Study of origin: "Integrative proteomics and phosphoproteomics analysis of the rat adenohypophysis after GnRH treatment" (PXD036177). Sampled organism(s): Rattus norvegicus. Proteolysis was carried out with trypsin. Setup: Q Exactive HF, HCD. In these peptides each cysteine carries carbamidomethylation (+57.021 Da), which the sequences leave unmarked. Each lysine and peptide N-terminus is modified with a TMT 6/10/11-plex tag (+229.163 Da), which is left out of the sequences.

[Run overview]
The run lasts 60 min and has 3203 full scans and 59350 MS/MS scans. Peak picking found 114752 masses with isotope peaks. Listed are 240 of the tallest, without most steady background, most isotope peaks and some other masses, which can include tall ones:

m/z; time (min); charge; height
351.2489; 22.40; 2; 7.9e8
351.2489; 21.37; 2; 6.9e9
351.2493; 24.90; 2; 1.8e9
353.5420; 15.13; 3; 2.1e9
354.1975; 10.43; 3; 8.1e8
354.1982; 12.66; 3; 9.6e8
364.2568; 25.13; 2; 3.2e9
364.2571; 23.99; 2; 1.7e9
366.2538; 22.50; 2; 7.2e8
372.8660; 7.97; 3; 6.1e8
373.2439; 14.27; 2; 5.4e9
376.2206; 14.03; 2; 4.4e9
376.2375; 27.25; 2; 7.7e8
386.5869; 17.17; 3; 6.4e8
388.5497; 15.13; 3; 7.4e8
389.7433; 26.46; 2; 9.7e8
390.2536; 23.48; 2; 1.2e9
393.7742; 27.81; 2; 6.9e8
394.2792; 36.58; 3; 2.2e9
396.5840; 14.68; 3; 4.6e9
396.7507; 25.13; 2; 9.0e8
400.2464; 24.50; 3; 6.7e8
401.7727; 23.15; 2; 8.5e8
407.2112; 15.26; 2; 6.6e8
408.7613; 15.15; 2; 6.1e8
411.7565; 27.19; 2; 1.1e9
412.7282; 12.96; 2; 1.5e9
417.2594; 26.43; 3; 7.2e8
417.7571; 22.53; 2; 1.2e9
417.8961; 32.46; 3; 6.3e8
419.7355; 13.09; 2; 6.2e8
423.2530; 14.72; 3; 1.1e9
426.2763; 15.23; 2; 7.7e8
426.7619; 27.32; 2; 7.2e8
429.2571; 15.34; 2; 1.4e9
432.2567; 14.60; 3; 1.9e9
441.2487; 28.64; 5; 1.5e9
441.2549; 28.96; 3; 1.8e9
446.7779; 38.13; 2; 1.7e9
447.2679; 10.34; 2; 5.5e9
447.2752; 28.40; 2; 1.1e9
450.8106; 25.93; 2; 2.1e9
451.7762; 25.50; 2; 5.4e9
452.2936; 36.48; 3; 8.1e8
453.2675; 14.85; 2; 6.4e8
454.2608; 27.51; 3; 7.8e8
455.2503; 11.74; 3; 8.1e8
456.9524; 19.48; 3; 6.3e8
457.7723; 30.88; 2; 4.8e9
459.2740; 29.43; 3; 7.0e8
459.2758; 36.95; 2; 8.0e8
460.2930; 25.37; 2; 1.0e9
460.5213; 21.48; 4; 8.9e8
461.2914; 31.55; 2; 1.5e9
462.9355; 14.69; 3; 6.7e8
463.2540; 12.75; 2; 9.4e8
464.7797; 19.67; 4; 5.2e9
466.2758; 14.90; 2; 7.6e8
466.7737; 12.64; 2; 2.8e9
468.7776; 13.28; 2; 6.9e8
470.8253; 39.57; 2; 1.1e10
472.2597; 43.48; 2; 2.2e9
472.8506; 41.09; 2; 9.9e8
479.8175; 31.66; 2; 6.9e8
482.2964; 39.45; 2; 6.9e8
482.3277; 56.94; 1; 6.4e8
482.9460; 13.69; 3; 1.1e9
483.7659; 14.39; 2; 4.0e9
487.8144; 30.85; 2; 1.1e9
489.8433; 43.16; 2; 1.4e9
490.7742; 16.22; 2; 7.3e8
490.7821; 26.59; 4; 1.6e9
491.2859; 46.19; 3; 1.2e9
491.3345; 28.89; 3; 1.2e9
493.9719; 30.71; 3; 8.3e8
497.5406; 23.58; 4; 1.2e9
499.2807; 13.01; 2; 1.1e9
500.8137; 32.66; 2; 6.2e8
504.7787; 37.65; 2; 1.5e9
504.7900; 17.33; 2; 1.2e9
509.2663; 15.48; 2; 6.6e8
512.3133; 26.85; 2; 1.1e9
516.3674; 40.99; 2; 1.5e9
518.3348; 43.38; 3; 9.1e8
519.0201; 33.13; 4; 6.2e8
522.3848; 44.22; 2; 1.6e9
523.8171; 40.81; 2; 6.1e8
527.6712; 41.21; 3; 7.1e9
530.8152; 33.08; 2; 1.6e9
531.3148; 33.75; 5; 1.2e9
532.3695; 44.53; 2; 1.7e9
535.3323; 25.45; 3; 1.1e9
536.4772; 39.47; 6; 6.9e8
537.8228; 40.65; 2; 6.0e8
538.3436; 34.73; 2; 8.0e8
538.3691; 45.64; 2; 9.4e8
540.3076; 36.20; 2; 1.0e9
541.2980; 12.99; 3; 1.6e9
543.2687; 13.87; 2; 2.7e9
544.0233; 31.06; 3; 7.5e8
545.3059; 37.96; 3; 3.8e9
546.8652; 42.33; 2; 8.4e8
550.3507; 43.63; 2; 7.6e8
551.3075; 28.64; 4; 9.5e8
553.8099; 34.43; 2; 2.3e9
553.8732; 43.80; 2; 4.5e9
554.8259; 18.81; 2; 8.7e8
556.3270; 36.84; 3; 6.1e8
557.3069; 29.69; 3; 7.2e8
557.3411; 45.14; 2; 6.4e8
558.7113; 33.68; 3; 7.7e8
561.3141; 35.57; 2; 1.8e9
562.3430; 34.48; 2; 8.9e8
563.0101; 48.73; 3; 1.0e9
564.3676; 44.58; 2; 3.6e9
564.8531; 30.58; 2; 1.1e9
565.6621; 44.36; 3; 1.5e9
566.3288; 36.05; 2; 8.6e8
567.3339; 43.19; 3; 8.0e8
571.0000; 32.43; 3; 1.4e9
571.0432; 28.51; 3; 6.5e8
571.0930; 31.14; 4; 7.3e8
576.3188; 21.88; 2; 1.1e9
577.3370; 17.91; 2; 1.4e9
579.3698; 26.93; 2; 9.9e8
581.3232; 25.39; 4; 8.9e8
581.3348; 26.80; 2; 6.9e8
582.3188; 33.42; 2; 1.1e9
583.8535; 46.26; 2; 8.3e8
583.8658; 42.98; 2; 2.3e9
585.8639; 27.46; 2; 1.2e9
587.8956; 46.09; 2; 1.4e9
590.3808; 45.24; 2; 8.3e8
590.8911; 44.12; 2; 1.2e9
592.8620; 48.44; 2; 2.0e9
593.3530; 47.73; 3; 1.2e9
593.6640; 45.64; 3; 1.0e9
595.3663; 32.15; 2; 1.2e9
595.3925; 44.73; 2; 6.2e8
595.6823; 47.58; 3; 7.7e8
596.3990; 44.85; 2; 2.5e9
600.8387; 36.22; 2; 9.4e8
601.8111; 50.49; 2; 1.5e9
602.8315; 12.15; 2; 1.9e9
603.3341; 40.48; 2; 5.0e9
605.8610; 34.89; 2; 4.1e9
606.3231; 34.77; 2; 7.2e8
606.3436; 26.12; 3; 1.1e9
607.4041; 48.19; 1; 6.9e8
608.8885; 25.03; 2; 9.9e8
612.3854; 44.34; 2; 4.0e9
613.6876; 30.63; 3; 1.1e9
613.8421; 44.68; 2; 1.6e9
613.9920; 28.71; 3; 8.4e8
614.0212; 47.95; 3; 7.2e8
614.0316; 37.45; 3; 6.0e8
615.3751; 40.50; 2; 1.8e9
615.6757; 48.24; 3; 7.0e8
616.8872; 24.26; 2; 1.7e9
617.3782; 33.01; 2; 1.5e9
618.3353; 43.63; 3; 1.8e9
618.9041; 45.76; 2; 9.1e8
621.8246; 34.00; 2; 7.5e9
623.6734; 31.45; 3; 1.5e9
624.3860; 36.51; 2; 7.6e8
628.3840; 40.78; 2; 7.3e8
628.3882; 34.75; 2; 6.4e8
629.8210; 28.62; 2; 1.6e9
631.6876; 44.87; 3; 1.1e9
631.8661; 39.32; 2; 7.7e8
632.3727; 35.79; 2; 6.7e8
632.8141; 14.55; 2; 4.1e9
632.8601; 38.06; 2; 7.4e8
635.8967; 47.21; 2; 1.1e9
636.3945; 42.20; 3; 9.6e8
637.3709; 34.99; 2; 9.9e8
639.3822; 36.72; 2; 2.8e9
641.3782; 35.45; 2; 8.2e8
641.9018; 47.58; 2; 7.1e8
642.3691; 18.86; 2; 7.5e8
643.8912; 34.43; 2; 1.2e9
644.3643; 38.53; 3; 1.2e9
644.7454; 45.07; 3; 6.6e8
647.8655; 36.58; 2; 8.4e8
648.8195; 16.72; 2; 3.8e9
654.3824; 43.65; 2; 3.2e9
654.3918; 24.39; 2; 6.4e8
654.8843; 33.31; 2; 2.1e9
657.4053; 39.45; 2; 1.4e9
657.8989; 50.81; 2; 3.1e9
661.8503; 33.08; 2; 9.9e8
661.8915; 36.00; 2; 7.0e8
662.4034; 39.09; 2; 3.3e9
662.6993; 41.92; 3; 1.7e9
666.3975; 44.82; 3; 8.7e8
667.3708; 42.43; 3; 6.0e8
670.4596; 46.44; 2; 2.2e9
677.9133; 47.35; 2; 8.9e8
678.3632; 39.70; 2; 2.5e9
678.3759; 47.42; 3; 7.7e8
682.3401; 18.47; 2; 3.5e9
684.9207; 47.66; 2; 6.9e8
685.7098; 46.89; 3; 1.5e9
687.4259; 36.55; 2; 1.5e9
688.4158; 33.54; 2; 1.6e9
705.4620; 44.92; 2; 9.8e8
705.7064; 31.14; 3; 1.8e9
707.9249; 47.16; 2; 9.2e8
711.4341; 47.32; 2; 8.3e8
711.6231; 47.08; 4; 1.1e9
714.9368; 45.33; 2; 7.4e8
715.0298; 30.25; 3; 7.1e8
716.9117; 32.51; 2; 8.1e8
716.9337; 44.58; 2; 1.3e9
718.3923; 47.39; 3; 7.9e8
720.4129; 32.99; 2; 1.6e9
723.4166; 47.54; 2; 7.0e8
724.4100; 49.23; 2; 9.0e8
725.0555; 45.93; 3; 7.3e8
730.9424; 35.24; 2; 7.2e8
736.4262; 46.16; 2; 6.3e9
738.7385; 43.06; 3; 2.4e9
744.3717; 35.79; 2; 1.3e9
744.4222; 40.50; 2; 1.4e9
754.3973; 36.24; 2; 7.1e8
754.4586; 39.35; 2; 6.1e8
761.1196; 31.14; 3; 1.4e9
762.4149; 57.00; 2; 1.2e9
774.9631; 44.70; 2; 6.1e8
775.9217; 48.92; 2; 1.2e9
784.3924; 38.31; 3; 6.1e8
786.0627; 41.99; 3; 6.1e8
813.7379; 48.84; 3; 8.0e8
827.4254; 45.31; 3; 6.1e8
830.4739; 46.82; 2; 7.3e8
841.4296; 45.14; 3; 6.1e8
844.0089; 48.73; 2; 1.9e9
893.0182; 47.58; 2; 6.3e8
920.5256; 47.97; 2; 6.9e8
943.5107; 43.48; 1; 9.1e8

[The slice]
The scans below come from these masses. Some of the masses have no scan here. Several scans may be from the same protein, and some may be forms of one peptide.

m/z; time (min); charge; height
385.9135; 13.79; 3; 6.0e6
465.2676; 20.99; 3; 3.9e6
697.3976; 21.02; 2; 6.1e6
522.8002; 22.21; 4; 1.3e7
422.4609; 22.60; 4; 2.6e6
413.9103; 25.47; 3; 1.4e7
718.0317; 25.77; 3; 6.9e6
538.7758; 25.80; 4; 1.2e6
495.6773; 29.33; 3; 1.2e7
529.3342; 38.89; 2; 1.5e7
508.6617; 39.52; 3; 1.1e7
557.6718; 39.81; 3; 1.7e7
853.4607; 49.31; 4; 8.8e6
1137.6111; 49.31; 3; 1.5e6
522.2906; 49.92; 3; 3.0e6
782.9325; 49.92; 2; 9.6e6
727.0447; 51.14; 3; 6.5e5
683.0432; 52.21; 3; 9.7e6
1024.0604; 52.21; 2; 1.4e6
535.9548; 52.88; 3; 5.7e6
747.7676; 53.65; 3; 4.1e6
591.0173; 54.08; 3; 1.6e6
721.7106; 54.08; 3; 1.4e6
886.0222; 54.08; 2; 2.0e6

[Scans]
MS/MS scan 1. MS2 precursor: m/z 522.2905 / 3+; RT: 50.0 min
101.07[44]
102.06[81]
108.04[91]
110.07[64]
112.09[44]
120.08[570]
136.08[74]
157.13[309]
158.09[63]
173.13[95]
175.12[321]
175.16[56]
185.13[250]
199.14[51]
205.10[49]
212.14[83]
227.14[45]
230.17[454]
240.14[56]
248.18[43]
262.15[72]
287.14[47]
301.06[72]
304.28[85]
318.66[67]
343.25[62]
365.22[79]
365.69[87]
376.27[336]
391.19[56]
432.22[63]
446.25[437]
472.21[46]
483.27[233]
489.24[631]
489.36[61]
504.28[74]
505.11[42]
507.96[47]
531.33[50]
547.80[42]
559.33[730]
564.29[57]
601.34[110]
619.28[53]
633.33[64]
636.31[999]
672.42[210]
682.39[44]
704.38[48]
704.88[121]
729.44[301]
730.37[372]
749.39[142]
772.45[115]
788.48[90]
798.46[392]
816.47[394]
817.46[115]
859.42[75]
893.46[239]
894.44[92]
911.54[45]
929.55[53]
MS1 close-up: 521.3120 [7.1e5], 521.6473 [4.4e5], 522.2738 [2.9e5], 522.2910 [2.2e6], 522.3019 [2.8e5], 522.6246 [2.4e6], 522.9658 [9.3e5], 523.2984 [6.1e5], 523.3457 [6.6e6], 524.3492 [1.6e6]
Labelled peaks: 175.12: y1 | 432.22: y3 | 489.24: y4 | 636.31: y5 | 318.66: y5^2 | 749.39: y6 | 893.46: y8 | 446.25: b2 | 559.33: b3 | 672.42: b4 | 729.44: b5 | 816.47: b6 | 929.55: b7 | 158.09: y1-NH3 | 287.14: y2-NH3 | 472.21: y4-NH3 | 619.28: y5-NH3 | 798.46: b6-H2O | 911.54: b7-H2O | 531.33: a3 | 205.10: int FG | 101.07: immonium Q | 102.06: immonium E | 112.09: immonium R-NH3 | 120.08: immonium F | 230.17: intact tag
Assignment: TDLLGSIFGQER, 99%
Protein: Spectrin repeat containing, nuclear envelope family member 3 (Syne3, A0ABK0KWW8)

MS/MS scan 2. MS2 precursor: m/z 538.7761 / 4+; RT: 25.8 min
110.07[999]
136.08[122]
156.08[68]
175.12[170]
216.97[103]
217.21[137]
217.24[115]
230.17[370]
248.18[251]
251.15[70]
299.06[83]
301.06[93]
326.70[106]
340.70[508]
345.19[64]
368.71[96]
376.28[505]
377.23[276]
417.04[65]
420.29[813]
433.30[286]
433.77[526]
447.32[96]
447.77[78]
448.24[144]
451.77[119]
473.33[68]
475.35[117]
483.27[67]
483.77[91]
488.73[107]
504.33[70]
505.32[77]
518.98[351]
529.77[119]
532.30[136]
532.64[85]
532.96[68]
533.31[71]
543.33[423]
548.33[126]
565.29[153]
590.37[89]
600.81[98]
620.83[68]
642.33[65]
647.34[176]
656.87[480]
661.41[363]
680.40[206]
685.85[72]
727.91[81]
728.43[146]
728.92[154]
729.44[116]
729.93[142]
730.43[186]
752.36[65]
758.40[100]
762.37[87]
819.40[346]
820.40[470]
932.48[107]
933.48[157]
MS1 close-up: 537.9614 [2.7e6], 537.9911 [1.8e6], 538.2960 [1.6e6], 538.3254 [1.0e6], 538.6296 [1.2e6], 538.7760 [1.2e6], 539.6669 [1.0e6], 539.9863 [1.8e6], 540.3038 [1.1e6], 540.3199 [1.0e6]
Labelled peaks: 376.28: y1 | 433.30: y2 | 448.24: b6^2 | 529.77: b7^2 | 565.29: b8^2 | 600.81: b9^2 | 752.36: b12^2 | 642.33: b10-H2O^2 | 685.85: b11-H2O^2 | 110.07: immonium H | 136.08: immonium Y | 230.17: intact tag
Assignment: GCTPLHYAATSDTDGK, 99%
Protein: Ankyrin repeat domain 28 (Ankrd28, A0A8I6APS9)
Likely also present: IAEHLGDSQSLGR/3 at m/z 537.96, with 175.12: y1 | 543.33: b3 | 680.40: b4 | 819.40: y8 | 932.48: y9

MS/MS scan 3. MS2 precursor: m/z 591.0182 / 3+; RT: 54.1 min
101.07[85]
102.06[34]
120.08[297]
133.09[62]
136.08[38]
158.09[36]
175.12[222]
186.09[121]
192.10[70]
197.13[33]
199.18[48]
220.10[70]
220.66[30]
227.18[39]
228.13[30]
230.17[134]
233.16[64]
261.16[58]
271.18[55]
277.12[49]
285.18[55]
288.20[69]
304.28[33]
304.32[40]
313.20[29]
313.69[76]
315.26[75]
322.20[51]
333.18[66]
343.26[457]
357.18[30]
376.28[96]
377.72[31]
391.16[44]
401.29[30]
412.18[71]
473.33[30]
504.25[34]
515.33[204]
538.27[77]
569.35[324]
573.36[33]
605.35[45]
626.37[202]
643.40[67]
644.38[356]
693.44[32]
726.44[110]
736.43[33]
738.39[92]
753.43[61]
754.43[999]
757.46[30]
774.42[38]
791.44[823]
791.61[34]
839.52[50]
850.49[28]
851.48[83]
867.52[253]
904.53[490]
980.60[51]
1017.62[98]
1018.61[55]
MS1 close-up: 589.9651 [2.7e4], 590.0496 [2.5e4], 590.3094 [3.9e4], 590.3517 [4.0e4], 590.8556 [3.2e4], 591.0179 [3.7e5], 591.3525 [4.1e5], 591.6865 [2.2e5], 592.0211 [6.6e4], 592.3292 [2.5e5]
Labelled peaks: 175.12: y1 | 288.20: y2 | 401.29: y3 | 515.33: y4 | 644.38: y5 | 791.44: y6 | 904.53: y7 | 1017.62: y8 | 343.26: b1 | 569.35: b3 | 626.37: b4 | 754.43: b5 | 867.52: b6 | 980.60: b7 | 158.09: y1-NH3 | 271.18: y2-NH3 | 774.42: y6-NH3 | 736.43: b5-H2O | 850.49: b6-NH3 | 315.26: a1 | 726.44: a5 | 839.52: a6 | 186.09: int GQ | 199.18: int IL-CO | 227.18: int IL | 228.13: int NL | 233.16: int LF-CO | 261.16: int LF | 277.12: int FE | 357.18: int ENL | 391.16: int FEN | 412.18: int PEGQ | 504.25: int LFEN | 101.07: immonium Q | 102.06: immonium E | 120.08: immonium F | 230.17: intact tag
Assignment: IPEGQILFENLLR, 99%
Protein: Spectrin repeat containing, nuclear envelope family member 3 (Syne3, A0ABK0KWW8)

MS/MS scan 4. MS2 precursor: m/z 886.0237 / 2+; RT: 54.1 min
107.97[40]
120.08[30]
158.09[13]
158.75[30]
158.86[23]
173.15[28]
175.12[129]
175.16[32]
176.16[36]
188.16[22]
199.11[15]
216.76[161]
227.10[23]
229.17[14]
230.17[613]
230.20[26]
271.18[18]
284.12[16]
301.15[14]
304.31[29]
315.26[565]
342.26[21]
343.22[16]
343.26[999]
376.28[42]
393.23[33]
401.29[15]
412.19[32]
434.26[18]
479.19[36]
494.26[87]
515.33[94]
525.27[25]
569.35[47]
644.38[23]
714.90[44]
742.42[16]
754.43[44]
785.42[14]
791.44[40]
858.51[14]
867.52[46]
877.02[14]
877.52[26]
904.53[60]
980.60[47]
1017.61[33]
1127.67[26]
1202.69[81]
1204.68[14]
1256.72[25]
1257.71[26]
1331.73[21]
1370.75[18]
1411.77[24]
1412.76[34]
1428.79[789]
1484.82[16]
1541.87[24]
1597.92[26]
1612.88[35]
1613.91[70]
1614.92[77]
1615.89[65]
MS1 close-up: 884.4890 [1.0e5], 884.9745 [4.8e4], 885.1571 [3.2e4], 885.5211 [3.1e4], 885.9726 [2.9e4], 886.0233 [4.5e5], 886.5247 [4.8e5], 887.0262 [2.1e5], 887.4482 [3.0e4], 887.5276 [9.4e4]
The same neutral mass as scan 3, at another charge and at about the same time. Recurring here: that scan's b7, y1, y3, y4, y5, y6, y7 and y8.
Labelled peaks: 175.12: y1 | 401.29: y3 | 515.33: y4 | 644.38: y5 | 791.44: y6 | 904.53: y7 | 1017.61: y8 | 1202.69: y10 | 1331.73: y11 | 1428.79: y12 | 714.90: y12^2 | 343.26: b1 | 569.35: b3 | 754.43: b5 | 867.52: b6 | 980.60: b7 | 1127.67: b8 | 1256.72: b9 | 1370.75: b10 | 158.09: y1-NH3 | 271.18: y2-NH3 | 1411.77: y12-NH3 | 315.26: a1 | 877.02: precursor-H2O^2 | 877.52: precursor-NH3^2 | 199.11: int PE-CO | 227.10: int PE | 284.12: int PEG | 412.19: int PEGQ | 525.27: int PEGQI | 120.08: immonium F | 230.17: intact tag | 1412.76: y12-NH3 13C
Assignment: IPEGQILFENLLR, 99%
Protein: Spectrin repeat containing, nuclear envelope family member 3 (Syne3, A0ABK0KWW8)

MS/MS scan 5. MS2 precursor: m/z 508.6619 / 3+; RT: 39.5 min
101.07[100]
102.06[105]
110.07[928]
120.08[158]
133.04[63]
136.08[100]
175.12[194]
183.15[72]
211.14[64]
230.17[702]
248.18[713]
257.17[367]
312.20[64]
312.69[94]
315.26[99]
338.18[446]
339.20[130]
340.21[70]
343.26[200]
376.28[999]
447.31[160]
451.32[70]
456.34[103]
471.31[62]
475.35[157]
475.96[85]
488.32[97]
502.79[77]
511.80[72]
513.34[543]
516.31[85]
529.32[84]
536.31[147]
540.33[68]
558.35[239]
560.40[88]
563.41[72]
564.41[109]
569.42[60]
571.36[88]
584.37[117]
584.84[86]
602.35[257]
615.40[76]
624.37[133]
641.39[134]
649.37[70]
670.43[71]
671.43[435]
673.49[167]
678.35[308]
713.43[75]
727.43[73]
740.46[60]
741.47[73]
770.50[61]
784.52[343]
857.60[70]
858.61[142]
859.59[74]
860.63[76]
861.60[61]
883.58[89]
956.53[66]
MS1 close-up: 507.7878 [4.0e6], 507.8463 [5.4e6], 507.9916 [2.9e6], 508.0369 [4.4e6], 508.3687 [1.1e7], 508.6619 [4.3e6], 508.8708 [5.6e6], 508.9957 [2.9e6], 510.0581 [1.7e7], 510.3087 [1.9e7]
Labelled peaks: 376.28: y1 | 513.34: y2 | 257.17: y2^2 | 641.39: y3 | 740.46: y4 | 343.26: b1 | 471.31: b2 | 558.35: b3 | 671.43: b4 | 784.52: b5 | 883.58: b6 | 624.37: y3-NH3 | 312.69: y3-NH3^2 | 540.33: b3-H2O | 315.26: a1 | 101.07: immonium Q | 110.07: immonium H | 230.17: intact tag
Assignment: LQSLLVQHK, 99%
Protein: Spectrin repeat containing, nuclear envelope family member 3 (Syne3, A0ABK0KWW8)

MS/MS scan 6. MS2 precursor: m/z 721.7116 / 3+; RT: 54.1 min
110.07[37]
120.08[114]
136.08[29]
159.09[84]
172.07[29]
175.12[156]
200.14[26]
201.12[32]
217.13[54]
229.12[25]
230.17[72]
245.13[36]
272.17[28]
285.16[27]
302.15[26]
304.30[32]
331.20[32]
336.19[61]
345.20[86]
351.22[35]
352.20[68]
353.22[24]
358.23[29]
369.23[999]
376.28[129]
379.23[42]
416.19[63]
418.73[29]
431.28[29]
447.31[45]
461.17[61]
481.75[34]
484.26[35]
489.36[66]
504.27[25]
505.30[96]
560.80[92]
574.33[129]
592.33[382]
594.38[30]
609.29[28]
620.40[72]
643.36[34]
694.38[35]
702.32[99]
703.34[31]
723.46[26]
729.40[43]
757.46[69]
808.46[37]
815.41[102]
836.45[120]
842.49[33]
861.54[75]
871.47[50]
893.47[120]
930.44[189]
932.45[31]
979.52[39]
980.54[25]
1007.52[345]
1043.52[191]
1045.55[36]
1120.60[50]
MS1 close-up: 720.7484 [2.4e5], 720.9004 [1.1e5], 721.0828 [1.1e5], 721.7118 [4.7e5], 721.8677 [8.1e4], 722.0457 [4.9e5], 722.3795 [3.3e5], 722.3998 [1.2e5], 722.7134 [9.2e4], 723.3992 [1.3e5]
Labelled peaks: 175.12: y1 | 272.17: y2 | 369.23: y3 | 484.26: y4 | 702.32: y6 | 815.41: y7 | 930.44: y8 | 1043.52: y9 | 358.23: b2 | 505.30: b3 | 592.33: b4 | 836.45: b6 | 893.47: b7 | 1007.52: b8 | 1120.60: b9 | 351.22: y3-H2O | 352.20: y3-NH3 | 808.46: a6 | 979.52: a8 | 172.07: int GN | 201.12: int LS | 217.13: int PF-CO | 229.12: int ID | 245.13: int PF | 285.16: int GNI | 302.15: int PFG | 416.19: int PFGN | 120.08: immonium F | 230.17: intact tag
Assignment: GAFSPFGNIIDLSMDPPR, 99%
Protein: Negative elongation factor E (Nelfe, A0A8J8XR86)

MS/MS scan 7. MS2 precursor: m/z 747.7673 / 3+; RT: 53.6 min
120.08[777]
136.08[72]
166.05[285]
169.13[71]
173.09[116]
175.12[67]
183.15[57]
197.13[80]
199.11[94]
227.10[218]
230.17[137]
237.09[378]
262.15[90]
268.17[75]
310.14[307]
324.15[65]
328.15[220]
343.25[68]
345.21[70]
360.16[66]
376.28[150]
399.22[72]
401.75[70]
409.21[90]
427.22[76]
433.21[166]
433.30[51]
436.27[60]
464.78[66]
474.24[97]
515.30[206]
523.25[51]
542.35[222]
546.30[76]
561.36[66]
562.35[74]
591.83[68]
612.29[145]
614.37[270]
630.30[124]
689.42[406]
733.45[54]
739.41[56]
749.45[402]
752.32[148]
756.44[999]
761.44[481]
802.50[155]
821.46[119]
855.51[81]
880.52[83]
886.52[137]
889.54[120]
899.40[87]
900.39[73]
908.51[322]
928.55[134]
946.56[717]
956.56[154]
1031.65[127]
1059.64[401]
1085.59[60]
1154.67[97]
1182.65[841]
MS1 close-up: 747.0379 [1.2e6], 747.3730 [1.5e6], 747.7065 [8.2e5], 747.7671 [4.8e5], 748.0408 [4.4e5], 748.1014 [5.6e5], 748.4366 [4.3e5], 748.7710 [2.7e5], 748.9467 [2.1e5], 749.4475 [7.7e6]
Labelled peaks: 175.12: y1 | 546.30: y5 | 756.44: y7 | 855.51: y8 | 956.56: y9 | 1085.59: y10 | 1182.65: y11 | 591.83: y11^2 | 343.25: b1 | 542.35: b3 | 689.42: b4 | 802.50: b5 | 889.54: b6 | 946.56: b7 | 1059.64: b8 | 739.41: y7-NH3 | 928.55: b7-H2O | 1031.65: a8 | 169.13: int VP-CO | 197.13: int VP | 199.11: int PE-CO | 227.10: int PE | 268.17: int GIP | 310.14: int PET-H2O | 328.15: int PET | 427.22: int PETV | 120.08: immonium F | 230.17: intact tag
Assignment: IAQFLSGIPETVPLSAVNR, 99%
Protein: 3-ketoacyl-CoA thiolase A, peroxisomal (Acaa1a, P21775) (or a close relative)

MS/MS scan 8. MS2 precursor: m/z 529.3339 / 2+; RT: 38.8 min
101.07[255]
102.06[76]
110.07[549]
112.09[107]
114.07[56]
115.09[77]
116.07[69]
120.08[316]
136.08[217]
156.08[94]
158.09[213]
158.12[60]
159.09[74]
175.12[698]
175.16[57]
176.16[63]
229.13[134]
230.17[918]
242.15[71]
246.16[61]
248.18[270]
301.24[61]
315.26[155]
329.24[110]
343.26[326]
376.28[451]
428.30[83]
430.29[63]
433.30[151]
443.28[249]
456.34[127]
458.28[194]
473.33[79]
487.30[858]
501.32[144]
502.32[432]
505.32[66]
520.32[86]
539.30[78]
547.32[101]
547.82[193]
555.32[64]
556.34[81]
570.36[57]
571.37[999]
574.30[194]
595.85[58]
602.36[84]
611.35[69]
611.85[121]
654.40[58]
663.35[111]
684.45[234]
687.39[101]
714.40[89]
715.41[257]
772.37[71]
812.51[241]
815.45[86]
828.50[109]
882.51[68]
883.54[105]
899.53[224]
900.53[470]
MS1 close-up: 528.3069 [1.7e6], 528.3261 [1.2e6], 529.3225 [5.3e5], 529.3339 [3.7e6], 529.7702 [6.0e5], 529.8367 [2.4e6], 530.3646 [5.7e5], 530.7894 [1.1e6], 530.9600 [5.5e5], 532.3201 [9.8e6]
Labelled peaks: 175.12: y1 | 246.16: y2 | 487.30: y4 | 715.41: y6 | 343.26: b1 | 456.34: b2 | 571.37: b3 | 684.45: b4 | 812.51: b5 | 883.54: b6 | 158.09: y1-NH3 | 229.13: y2-NH3 | 315.26: a1 | 520.32: precursor-H2O^2 | 101.07: immonium Q | 112.09: immonium R-NH3 | 230.17: intact tag
Assignment: LLDLQAR, 98%
Protein: Spectrin repeat containing, nuclear envelope family member 3 (Syne3, A0ABK0KWW8)

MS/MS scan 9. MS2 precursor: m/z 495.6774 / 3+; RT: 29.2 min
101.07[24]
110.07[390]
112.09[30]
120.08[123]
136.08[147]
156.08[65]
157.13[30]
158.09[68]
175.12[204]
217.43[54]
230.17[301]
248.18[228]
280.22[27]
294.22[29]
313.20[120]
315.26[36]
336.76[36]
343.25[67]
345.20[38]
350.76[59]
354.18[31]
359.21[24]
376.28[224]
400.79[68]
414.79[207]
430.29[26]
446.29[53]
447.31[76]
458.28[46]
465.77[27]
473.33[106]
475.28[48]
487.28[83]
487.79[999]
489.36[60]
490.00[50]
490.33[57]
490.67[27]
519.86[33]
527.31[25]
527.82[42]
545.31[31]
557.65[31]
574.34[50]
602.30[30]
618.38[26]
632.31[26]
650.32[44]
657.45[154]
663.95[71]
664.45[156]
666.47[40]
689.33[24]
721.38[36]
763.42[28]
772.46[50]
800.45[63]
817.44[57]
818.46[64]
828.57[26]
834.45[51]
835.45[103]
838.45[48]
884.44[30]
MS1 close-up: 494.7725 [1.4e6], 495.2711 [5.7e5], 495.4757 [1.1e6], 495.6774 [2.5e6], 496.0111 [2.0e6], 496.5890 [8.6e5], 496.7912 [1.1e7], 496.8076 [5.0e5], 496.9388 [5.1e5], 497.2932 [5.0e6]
Labelled peaks: 376.28: y1 | 447.31: y2 | 657.45: y4 | 294.22: b1^2 | 350.76: b2^2 | 828.57: b3 | 414.79: b3^2 | 519.86: b5^2 | 430.29: y2-NH3 | 490.00: precursor-NH3^3 | 101.07: immonium Q | 230.17: intact tag
Assignment: KIQPLAK, 98%
Protein: Trifunctional purine biosynthetic protein adenosine-3 (Gart, A6JLG8)

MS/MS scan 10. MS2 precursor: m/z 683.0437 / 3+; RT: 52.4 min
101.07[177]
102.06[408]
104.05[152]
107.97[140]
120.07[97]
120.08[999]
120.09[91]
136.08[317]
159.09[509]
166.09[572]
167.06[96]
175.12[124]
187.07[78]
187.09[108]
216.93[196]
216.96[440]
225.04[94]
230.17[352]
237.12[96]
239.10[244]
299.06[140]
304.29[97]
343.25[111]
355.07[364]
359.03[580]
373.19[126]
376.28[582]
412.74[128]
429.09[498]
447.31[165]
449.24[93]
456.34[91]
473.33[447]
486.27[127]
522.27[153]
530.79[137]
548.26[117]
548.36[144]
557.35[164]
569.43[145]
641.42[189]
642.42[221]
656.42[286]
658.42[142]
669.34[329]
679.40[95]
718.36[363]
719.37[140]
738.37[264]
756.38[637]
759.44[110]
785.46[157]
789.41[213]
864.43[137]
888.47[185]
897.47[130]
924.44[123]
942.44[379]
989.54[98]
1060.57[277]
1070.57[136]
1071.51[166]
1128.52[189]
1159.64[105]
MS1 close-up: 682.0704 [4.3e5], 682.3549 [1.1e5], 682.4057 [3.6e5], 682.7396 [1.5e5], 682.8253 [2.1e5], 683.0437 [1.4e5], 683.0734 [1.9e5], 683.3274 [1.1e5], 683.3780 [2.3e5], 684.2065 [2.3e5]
Labelled peaks: 175.12: y1 | 548.26: y5 | 718.36: y7 | 789.41: y8 | 888.47: y9 | 343.25: b1 | 759.44: b5 | 989.54: b7 | 1060.57: b8 | 1159.64: b9 | 102.06: immonium E | 230.17: intact tag
Assignment: LDLSTTEAVVAGIAAACR, 90%
Protein: Trifunctional purine biosynthetic protein adenosine-3 (Gart, A6JLG8)

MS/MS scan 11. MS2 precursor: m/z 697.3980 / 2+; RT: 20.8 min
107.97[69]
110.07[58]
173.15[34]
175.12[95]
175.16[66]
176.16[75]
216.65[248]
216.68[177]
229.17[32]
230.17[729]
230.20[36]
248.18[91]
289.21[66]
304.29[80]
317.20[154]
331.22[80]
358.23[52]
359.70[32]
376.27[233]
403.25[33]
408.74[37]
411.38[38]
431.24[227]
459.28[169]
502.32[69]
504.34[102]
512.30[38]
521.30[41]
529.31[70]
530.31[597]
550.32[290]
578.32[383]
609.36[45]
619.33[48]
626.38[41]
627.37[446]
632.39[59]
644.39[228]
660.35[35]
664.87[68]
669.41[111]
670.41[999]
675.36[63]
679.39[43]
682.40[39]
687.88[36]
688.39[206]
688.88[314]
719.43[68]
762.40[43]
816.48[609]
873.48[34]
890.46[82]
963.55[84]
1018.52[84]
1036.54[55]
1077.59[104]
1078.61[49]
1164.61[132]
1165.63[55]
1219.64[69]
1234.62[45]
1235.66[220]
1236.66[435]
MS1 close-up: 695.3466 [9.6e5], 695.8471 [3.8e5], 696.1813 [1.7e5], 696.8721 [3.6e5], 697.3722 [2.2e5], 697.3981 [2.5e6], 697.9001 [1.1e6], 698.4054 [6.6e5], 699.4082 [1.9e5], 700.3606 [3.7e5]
Labelled peaks: 376.27: y1 | 504.34: y2 | 632.39: y3 | 719.43: y4 | 816.48: y5 | 408.74: y5^2 | 963.55: y6 | 1077.59: y7 | 317.20: b1 | 431.24: b2 | 578.32: b3 | 675.36: b4 | 762.40: b5 | 890.46: b6 | 1018.52: b7 | 289.21: a1 | 403.25: a2 | 550.32: a3 | 688.39: precursor-H2O^2 | 688.88: precursor-NH3^2 | 230.17: intact tag
Assignment: SNFPSQQK, 99%
Protein: Trifunctional purine biosynthetic protein adenosine-3 (Gart, A6JLG8)

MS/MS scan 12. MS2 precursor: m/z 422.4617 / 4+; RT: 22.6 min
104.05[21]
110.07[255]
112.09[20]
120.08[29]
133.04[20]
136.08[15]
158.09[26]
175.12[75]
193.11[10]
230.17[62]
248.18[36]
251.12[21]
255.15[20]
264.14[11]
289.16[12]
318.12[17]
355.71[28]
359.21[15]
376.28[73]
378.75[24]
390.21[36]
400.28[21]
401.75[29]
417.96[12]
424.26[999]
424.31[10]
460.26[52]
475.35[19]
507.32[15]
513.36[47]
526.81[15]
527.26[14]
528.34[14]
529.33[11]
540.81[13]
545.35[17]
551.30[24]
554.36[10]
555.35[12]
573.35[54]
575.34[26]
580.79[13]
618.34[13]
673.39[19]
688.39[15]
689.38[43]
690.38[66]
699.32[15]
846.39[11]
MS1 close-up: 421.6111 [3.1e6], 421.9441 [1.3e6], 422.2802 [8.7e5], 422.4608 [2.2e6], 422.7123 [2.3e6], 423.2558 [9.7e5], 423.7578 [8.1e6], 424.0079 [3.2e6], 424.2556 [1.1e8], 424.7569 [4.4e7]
Labelled peaks: 175.12: y1 | 289.16: y2 | 390.21: y3 | 264.14: y4^2 | 699.32: y6 | 846.39: y7 | 359.21: b1 | 460.26: b2 | 573.35: b3 | 355.71: b4^2 | 580.79: b8^2 | 158.09: y1-NH3 | 545.35: a3 | 417.96: precursor-H2O^4 | 104.05: immonium M | 110.07: immonium H | 112.09: immonium R-NH3 | 120.08: immonium F | 230.17: intact tag
Assignment: ETIHMFGDHTNR, 99%
Protein: WD and tetratricopeptide repeats protein 1 (Wdtc1, A6ISW4)

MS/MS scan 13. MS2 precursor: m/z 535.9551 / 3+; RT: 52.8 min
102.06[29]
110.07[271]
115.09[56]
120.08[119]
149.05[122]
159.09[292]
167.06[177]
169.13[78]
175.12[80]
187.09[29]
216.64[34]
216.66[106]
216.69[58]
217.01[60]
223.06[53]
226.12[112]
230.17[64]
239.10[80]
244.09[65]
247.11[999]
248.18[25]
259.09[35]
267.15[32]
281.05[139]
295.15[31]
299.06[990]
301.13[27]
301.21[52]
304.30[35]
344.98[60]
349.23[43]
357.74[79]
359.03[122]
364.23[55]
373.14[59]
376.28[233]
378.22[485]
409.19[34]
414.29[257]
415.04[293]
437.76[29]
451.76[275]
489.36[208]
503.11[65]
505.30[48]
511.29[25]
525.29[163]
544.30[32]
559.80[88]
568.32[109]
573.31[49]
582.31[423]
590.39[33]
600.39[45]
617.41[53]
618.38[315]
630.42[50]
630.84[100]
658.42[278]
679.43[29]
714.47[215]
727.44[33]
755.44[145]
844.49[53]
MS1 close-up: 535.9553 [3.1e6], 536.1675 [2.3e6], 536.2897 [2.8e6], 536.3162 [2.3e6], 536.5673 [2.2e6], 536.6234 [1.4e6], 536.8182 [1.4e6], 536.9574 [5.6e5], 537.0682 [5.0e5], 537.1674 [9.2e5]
Labelled peaks: none
Assignment: no reliable match

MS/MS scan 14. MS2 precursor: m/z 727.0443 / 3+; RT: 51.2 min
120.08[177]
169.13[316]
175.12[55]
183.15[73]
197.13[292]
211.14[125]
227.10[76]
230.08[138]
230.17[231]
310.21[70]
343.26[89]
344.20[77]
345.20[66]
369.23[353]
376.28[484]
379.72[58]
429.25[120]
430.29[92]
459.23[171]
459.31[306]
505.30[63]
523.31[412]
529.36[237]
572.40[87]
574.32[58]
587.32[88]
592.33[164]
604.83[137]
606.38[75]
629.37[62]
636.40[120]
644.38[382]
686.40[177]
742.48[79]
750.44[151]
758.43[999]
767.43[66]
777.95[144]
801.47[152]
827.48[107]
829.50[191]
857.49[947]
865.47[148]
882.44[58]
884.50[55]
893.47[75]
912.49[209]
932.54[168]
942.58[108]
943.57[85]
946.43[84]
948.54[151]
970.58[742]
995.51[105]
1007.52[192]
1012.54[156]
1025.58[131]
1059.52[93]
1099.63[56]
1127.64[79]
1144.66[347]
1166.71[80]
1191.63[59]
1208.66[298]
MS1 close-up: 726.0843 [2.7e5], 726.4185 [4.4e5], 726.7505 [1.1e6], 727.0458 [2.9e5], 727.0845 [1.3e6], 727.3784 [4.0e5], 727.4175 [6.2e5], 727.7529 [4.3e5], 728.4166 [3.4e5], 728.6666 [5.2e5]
Compared with scan 6, this peptide measures about 16.00 Da heavier. Recurring here: scan 6's b3, b4, b7, b8, y1 and y3. Shifted by that mass: that scan's y8 to 946.43, y9 to 1059.52.
Labelled peaks: 175.12: y1 | 369.23: y3 | 946.43: y8 | 1059.52: y9 | 505.30: b3 | 592.33: b4 | 893.47: b7 | 1007.52: b8 | 882.44: y8-CH4SO | 995.51: y9-CH4SO | 574.32: b4-H2O | 120.08: immonium F | 230.17: intact tag
Assignment: GAFSPFGNIIDLSM[Oxidation]DPPR, 90%
Protein: Negative elongation factor E (Nelfe, A0A8J8XR86)

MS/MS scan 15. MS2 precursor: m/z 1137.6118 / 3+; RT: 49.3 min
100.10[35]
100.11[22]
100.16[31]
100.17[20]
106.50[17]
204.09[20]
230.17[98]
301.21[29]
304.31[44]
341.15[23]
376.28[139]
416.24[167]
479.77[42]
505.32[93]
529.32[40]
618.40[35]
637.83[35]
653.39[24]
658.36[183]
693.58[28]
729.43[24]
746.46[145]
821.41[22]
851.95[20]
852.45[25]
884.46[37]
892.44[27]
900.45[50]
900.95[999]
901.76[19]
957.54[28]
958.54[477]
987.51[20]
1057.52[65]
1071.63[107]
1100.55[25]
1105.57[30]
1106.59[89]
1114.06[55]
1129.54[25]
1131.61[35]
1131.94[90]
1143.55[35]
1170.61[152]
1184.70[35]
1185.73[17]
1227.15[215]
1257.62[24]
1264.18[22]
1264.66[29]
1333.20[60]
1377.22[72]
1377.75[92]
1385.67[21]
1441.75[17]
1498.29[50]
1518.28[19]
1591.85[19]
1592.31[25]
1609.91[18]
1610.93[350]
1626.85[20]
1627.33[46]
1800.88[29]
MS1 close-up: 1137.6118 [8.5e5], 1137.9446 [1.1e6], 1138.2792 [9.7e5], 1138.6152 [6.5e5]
Labelled peaks: 376.28: y1 | 505.32: y2 | 618.40: y3 | 746.46: y4 | 958.54: y6 | 479.77: y6^2 | 1071.63: y7 | 1184.70: y8 | 1610.93: y12 | 1264.18: y20^2 | 1377.22: y22^2 | 1441.75: y23^2 | 1498.29: y24^2 | 301.21: b1 | 416.24: b2 | 529.32: b3 | 658.36: b4 | 884.46: b6 | 637.83: b9^2 | 1800.88: b14 | 900.95: b14^2 | 1057.52: b17^2 | 1114.06: b18^2 | 1170.61: b19^2 | 1227.15: b20^2 | 1333.20: b22^2 | 1518.28: b25^2 | 729.43: y4-NH3 | 1100.55: b8-H2O | 1257.62: b9-NH3 | 892.44: b14-NH3^2 | 1131.61: precursor-H2O^3 | 1131.94: precursor-NH3^3 | 341.15: int PDQ | 653.39: int PSELLL | 230.17: intact tag
Assignment: ADLEPESFRPNLSDPSELLLPDQIEK, 99%
Protein: Oxidation resistance protein 1 (Oxr1, Q4V8B0)

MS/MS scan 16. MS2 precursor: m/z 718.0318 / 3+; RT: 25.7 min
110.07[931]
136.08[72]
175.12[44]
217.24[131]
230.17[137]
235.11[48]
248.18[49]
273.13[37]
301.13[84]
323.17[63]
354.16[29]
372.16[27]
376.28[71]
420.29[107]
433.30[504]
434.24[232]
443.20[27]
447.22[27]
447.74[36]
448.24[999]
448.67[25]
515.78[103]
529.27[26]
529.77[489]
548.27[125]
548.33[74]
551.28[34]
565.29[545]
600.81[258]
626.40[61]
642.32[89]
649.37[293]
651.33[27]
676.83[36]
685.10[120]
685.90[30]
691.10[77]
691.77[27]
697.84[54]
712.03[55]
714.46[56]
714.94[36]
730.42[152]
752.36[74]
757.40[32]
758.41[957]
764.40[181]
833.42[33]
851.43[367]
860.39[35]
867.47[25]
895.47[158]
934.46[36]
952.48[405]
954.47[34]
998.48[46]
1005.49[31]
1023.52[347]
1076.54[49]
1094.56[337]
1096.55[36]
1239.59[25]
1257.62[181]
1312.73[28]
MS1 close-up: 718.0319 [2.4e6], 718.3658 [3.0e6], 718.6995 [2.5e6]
The same neutral mass as scan 2, at another charge and at about the same time. Recurring here: scan 2's b6^2, b7^2, b8^2, b9^2, b12^2, y1 and y2.
Labelled peaks: 376.28: y1 | 433.30: y2 | 649.37: y4 | 764.40: y5 | 851.43: y6 | 952.48: y7 | 1023.52: y8 | 1094.56: y9 | 1257.62: y10 | 697.84: y11^2 | 447.22: b2 | 548.27: b3 | 758.41: b5 | 895.47: b6 | 448.24: b6^2 | 529.77: b7^2 | 565.29: b8^2 | 600.81: b9^2 | 651.33: b10^2 | 752.36: b12^2 | 833.42: y6-H2O | 1076.54: y9-H2O | 642.32: b10-H2O^2 | 730.42: a5 | 867.47: a6 | 712.03: precursor-H2O^3 | 235.11: int YA | 273.13: int HY-CO | 301.13: int HY | 443.20: int HYAA | 110.07: immonium H | 136.08: immonium Y | 230.17: intact tag
Assignment: GCTPLHYAATSDTDGK, 99%
Protein: Ankyrin repeat domain 28 (Ankrd28, A0A8I6APS9)

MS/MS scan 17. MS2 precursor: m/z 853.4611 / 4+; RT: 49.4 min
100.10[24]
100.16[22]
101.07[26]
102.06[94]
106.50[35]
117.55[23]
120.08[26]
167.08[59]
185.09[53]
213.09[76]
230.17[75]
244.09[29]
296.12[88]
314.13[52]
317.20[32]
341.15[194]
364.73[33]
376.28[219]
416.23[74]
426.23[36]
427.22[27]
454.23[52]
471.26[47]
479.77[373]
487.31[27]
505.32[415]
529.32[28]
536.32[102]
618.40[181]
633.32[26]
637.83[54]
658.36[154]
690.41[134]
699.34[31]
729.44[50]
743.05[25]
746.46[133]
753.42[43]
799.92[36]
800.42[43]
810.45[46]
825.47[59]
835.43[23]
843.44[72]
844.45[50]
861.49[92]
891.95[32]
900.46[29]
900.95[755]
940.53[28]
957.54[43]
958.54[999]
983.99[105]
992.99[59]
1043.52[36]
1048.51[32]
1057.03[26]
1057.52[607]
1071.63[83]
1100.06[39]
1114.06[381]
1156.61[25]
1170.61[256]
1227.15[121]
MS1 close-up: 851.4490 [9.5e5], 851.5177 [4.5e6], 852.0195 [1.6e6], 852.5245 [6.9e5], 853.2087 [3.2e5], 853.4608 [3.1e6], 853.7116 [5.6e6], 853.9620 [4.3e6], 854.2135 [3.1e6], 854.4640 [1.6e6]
Same neutral mass as scan 15, in a different charge state and at about the same time. Recurring here: that scan's b20^2, y1, y2, y3, y4, y6, y6^2 and y7.
Labelled peaks: 376.28: y1 | 505.32: y2 | 618.40: y3 | 746.46: y4 | 861.49: y5 | 958.54: y6 | 479.77: y6^2 | 1071.63: y7 | 536.32: y7^2 | 416.23: b2 | 529.32: b3 | 658.36: b4 | 637.83: b9^2 | 799.92: b12^2 | 843.44: b13^2 | 900.95: b14^2 | 992.99: b16^2 | 1057.52: b17^2 | 1114.06: b18^2 | 1170.61: b19^2 | 1227.15: b20^2 | 487.31: y2-H2O | 364.73: y4-H2O^2 | 940.53: y6-H2O | 471.26: y6-NH3^2 | 891.95: b14-H2O^2 | 983.99: b16-H2O^2 | 1048.51: b17-H2O^2 | 167.08: int PS-H2O | 185.09: int PS | 213.09: int DP | 244.09: int DQ | 296.12: int PES-H2O | 314.13: int PES | 341.15: int PDQ | 427.22: int PSEL | 454.23: int LPDQ | 101.07: immonium Q | 102.06: immonium E | 120.08: immonium F | 230.17: intact tag | 800.42: b12^2 13C
Assignment: ADLEPESFRPNLSDPSELLLPDQIEK, 99%
Protein: Oxidation resistance protein 1 (Oxr1, Q4V8B0)

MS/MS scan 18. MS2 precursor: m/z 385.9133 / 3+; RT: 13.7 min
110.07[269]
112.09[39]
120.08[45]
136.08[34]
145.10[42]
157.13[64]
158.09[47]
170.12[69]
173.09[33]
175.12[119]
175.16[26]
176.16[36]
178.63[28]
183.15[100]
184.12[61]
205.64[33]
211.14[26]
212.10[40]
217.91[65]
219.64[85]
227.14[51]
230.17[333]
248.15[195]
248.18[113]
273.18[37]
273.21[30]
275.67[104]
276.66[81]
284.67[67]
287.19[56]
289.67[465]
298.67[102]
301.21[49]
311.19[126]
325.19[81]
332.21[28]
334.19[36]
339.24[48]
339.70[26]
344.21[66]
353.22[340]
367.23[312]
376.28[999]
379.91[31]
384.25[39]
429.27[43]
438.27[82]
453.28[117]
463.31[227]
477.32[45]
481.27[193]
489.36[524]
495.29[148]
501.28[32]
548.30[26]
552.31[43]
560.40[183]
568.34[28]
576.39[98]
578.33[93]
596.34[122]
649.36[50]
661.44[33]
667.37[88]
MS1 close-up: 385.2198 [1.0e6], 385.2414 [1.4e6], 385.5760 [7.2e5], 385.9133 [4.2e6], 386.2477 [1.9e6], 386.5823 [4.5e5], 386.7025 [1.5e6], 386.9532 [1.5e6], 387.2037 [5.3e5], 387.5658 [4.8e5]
Labelled peaks: 376.28: y1 | 489.36: y2 | 560.40: y3 | 661.44: y4 | 367.23: b1 | 184.12: b1^2 | 438.27: b2 | 219.64: b2^2 | 495.29: b3 | 248.15: b3^2 | 596.34: b4 | 298.67: b4^2 | 667.37: b5 | 334.19: b5^2 | 578.33: b4-H2O | 289.67: b4-H2O^2 | 649.36: b5-H2O | 325.19: b5-H2O^2 | 339.24: a1 | 568.34: a4 | 379.91: precursor-H2O^3 | 145.10: int TA-CO | 173.09: int TA | 110.07: immonium H | 230.17: intact tag
Assignment: HAGTALK, 98%
Protein: Trifunctional purine biosynthetic protein adenosine-3 (Gart, A6JLG8)

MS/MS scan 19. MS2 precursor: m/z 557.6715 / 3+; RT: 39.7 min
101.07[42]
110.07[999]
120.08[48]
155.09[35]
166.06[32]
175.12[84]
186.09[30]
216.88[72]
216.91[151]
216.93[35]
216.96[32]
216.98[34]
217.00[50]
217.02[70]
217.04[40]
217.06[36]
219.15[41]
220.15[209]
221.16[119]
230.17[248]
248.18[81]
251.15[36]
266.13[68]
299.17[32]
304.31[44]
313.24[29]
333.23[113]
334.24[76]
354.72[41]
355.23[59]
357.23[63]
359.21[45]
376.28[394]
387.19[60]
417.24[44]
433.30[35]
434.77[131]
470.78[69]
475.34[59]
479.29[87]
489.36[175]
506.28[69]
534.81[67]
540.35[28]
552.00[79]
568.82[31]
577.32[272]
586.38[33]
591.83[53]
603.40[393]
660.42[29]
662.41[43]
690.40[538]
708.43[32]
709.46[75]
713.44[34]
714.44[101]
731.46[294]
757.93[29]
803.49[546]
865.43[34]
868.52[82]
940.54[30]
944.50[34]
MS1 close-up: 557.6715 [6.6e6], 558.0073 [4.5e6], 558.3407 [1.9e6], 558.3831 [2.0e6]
Labelled peaks: 376.28: y1 | 489.36: y2 | 603.40: y3 | 731.46: y4 | 868.52: y5 | 434.77: y5^2 | 359.21: b1 | 506.28: b2 | 577.32: b3 | 690.40: b4 | 803.49: b5 | 940.54: b6 | 470.78: b6^2 | 534.81: b7^2 | 591.83: b8^2 | 586.38: y3-NH3 | 714.44: y4-NH3 | 552.00: precursor-NH3^3 | 251.15: int LH | 266.13: int HQ | 101.07: immonium Q | 110.07: immonium H | 120.08: immonium F | 230.17: intact tag
Assignment: EFAILHQNLK, 99%
Protein: Sorting nexin-27 (Snx27, Q8K4V4)

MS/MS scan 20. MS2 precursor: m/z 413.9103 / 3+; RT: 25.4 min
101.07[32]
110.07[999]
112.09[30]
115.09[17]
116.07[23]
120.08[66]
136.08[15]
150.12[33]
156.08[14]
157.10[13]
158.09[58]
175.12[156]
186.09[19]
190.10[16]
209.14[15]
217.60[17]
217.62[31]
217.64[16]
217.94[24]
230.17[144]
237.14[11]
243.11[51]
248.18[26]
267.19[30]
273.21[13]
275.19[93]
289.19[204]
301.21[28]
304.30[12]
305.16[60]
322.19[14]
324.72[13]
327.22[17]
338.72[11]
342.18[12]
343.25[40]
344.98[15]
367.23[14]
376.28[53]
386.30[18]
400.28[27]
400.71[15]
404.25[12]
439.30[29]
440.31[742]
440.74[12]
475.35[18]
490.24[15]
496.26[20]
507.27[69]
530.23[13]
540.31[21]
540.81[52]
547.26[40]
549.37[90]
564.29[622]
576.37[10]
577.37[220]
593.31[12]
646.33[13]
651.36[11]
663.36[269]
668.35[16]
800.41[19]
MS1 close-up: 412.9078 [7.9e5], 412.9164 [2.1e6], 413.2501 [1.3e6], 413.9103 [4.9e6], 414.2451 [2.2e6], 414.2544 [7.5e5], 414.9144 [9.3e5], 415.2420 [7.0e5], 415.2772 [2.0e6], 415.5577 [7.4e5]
Labelled peaks: 175.12: y1 | 322.19: y2 | 507.27: y4 | 564.29: y5 | 663.36: y6 | 800.41: y7 | 400.71: y7^2 | 327.22: b1 | 440.31: b2 | 577.37: b3 | 289.19: b3^2 | 338.72: b4^2 | 367.23: b5^2 | 158.09: y1-NH3 | 305.16: y2-NH3 | 490.24: y4-NH3 | 547.26: y5-NH3 | 646.33: y6-NH3 | 549.37: a3 | 157.10: int VG | 186.09: int GQ | 209.14: int HV-CO | 237.14: int HV | 243.11: int GGQ | 342.18: int VGGQ | 101.07: immonium Q | 110.07: immonium H | 112.09: immonium R-NH3 | 120.08: immonium F | 230.17: intact tag
Assignment: PLHVGGQFR, 90%

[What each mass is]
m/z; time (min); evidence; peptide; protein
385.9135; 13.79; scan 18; HAGTALK; Gart
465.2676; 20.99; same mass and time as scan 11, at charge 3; SNFPSQQK; Gart
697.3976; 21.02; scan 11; SNFPSQQK; Gart
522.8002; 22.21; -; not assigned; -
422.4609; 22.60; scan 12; ETIHMFGDHTNR; Wdtc1
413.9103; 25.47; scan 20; PLHVGGQFR; -
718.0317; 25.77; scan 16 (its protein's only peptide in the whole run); GCTPLHYAATSDTDGK; Ankrd28 (rests on one peptide)
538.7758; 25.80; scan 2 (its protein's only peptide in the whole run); GCTPLHYAATSDTDGK; Ankrd28 (rests on one peptide)
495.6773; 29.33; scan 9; KIQPLAK; Gart
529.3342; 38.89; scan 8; LLDLQAR; Syne3
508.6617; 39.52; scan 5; LQSLLVQHK; Syne3
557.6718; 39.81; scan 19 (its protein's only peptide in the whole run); EFAILHQNLK; Snx27 (rests on one peptide)
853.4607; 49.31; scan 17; ADLEPESFRPNLSDPSELLLPDQIEK; Oxr1
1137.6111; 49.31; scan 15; ADLEPESFRPNLSDPSELLLPDQIEK; Oxr1
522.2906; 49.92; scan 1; TDLLGSIFGQER; Syne3
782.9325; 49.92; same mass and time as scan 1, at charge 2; TDLLGSIFGQER; Syne3
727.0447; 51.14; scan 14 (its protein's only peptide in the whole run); GAFSPFGNIIDLSM[Oxidation]DPPR; Nelfe (rests on one peptide)
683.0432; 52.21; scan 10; LDLSTTEAVVAGIAAACR; Gart
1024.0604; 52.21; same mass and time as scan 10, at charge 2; LDLSTTEAVVAGIAAACR; Gart
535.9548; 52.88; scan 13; not assigned; -
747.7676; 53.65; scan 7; IAQFLSGIPETVPLSAVNR; Acaa1a (or a close relative)
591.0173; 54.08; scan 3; IPEGQILFENLLR; Syne3
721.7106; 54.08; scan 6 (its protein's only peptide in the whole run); GAFSPFGNIIDLSMDPPR; Nelfe (rests on one peptide)
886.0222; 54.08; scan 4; IPEGQILFENLLR; Syne3

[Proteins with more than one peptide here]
- Scans 1, 3, 4, 5 and 8: 4 peptides of Spectrin repeat containing, nuclear envelope family member 3 (Syne3, A0ABK0KWW8). These scans cover residues 502-513, 542-550, 563-569 and 883-895 of its 1009 residues.
- Scans 9, 10, 11 and 18: 4 peptides of Trifunctional purine biosynthetic protein adenosine-3 (Gart, A6JLG8). These scans cover residues 369-375, 453-459, 543-560 and 799-806 of its 1010 residues.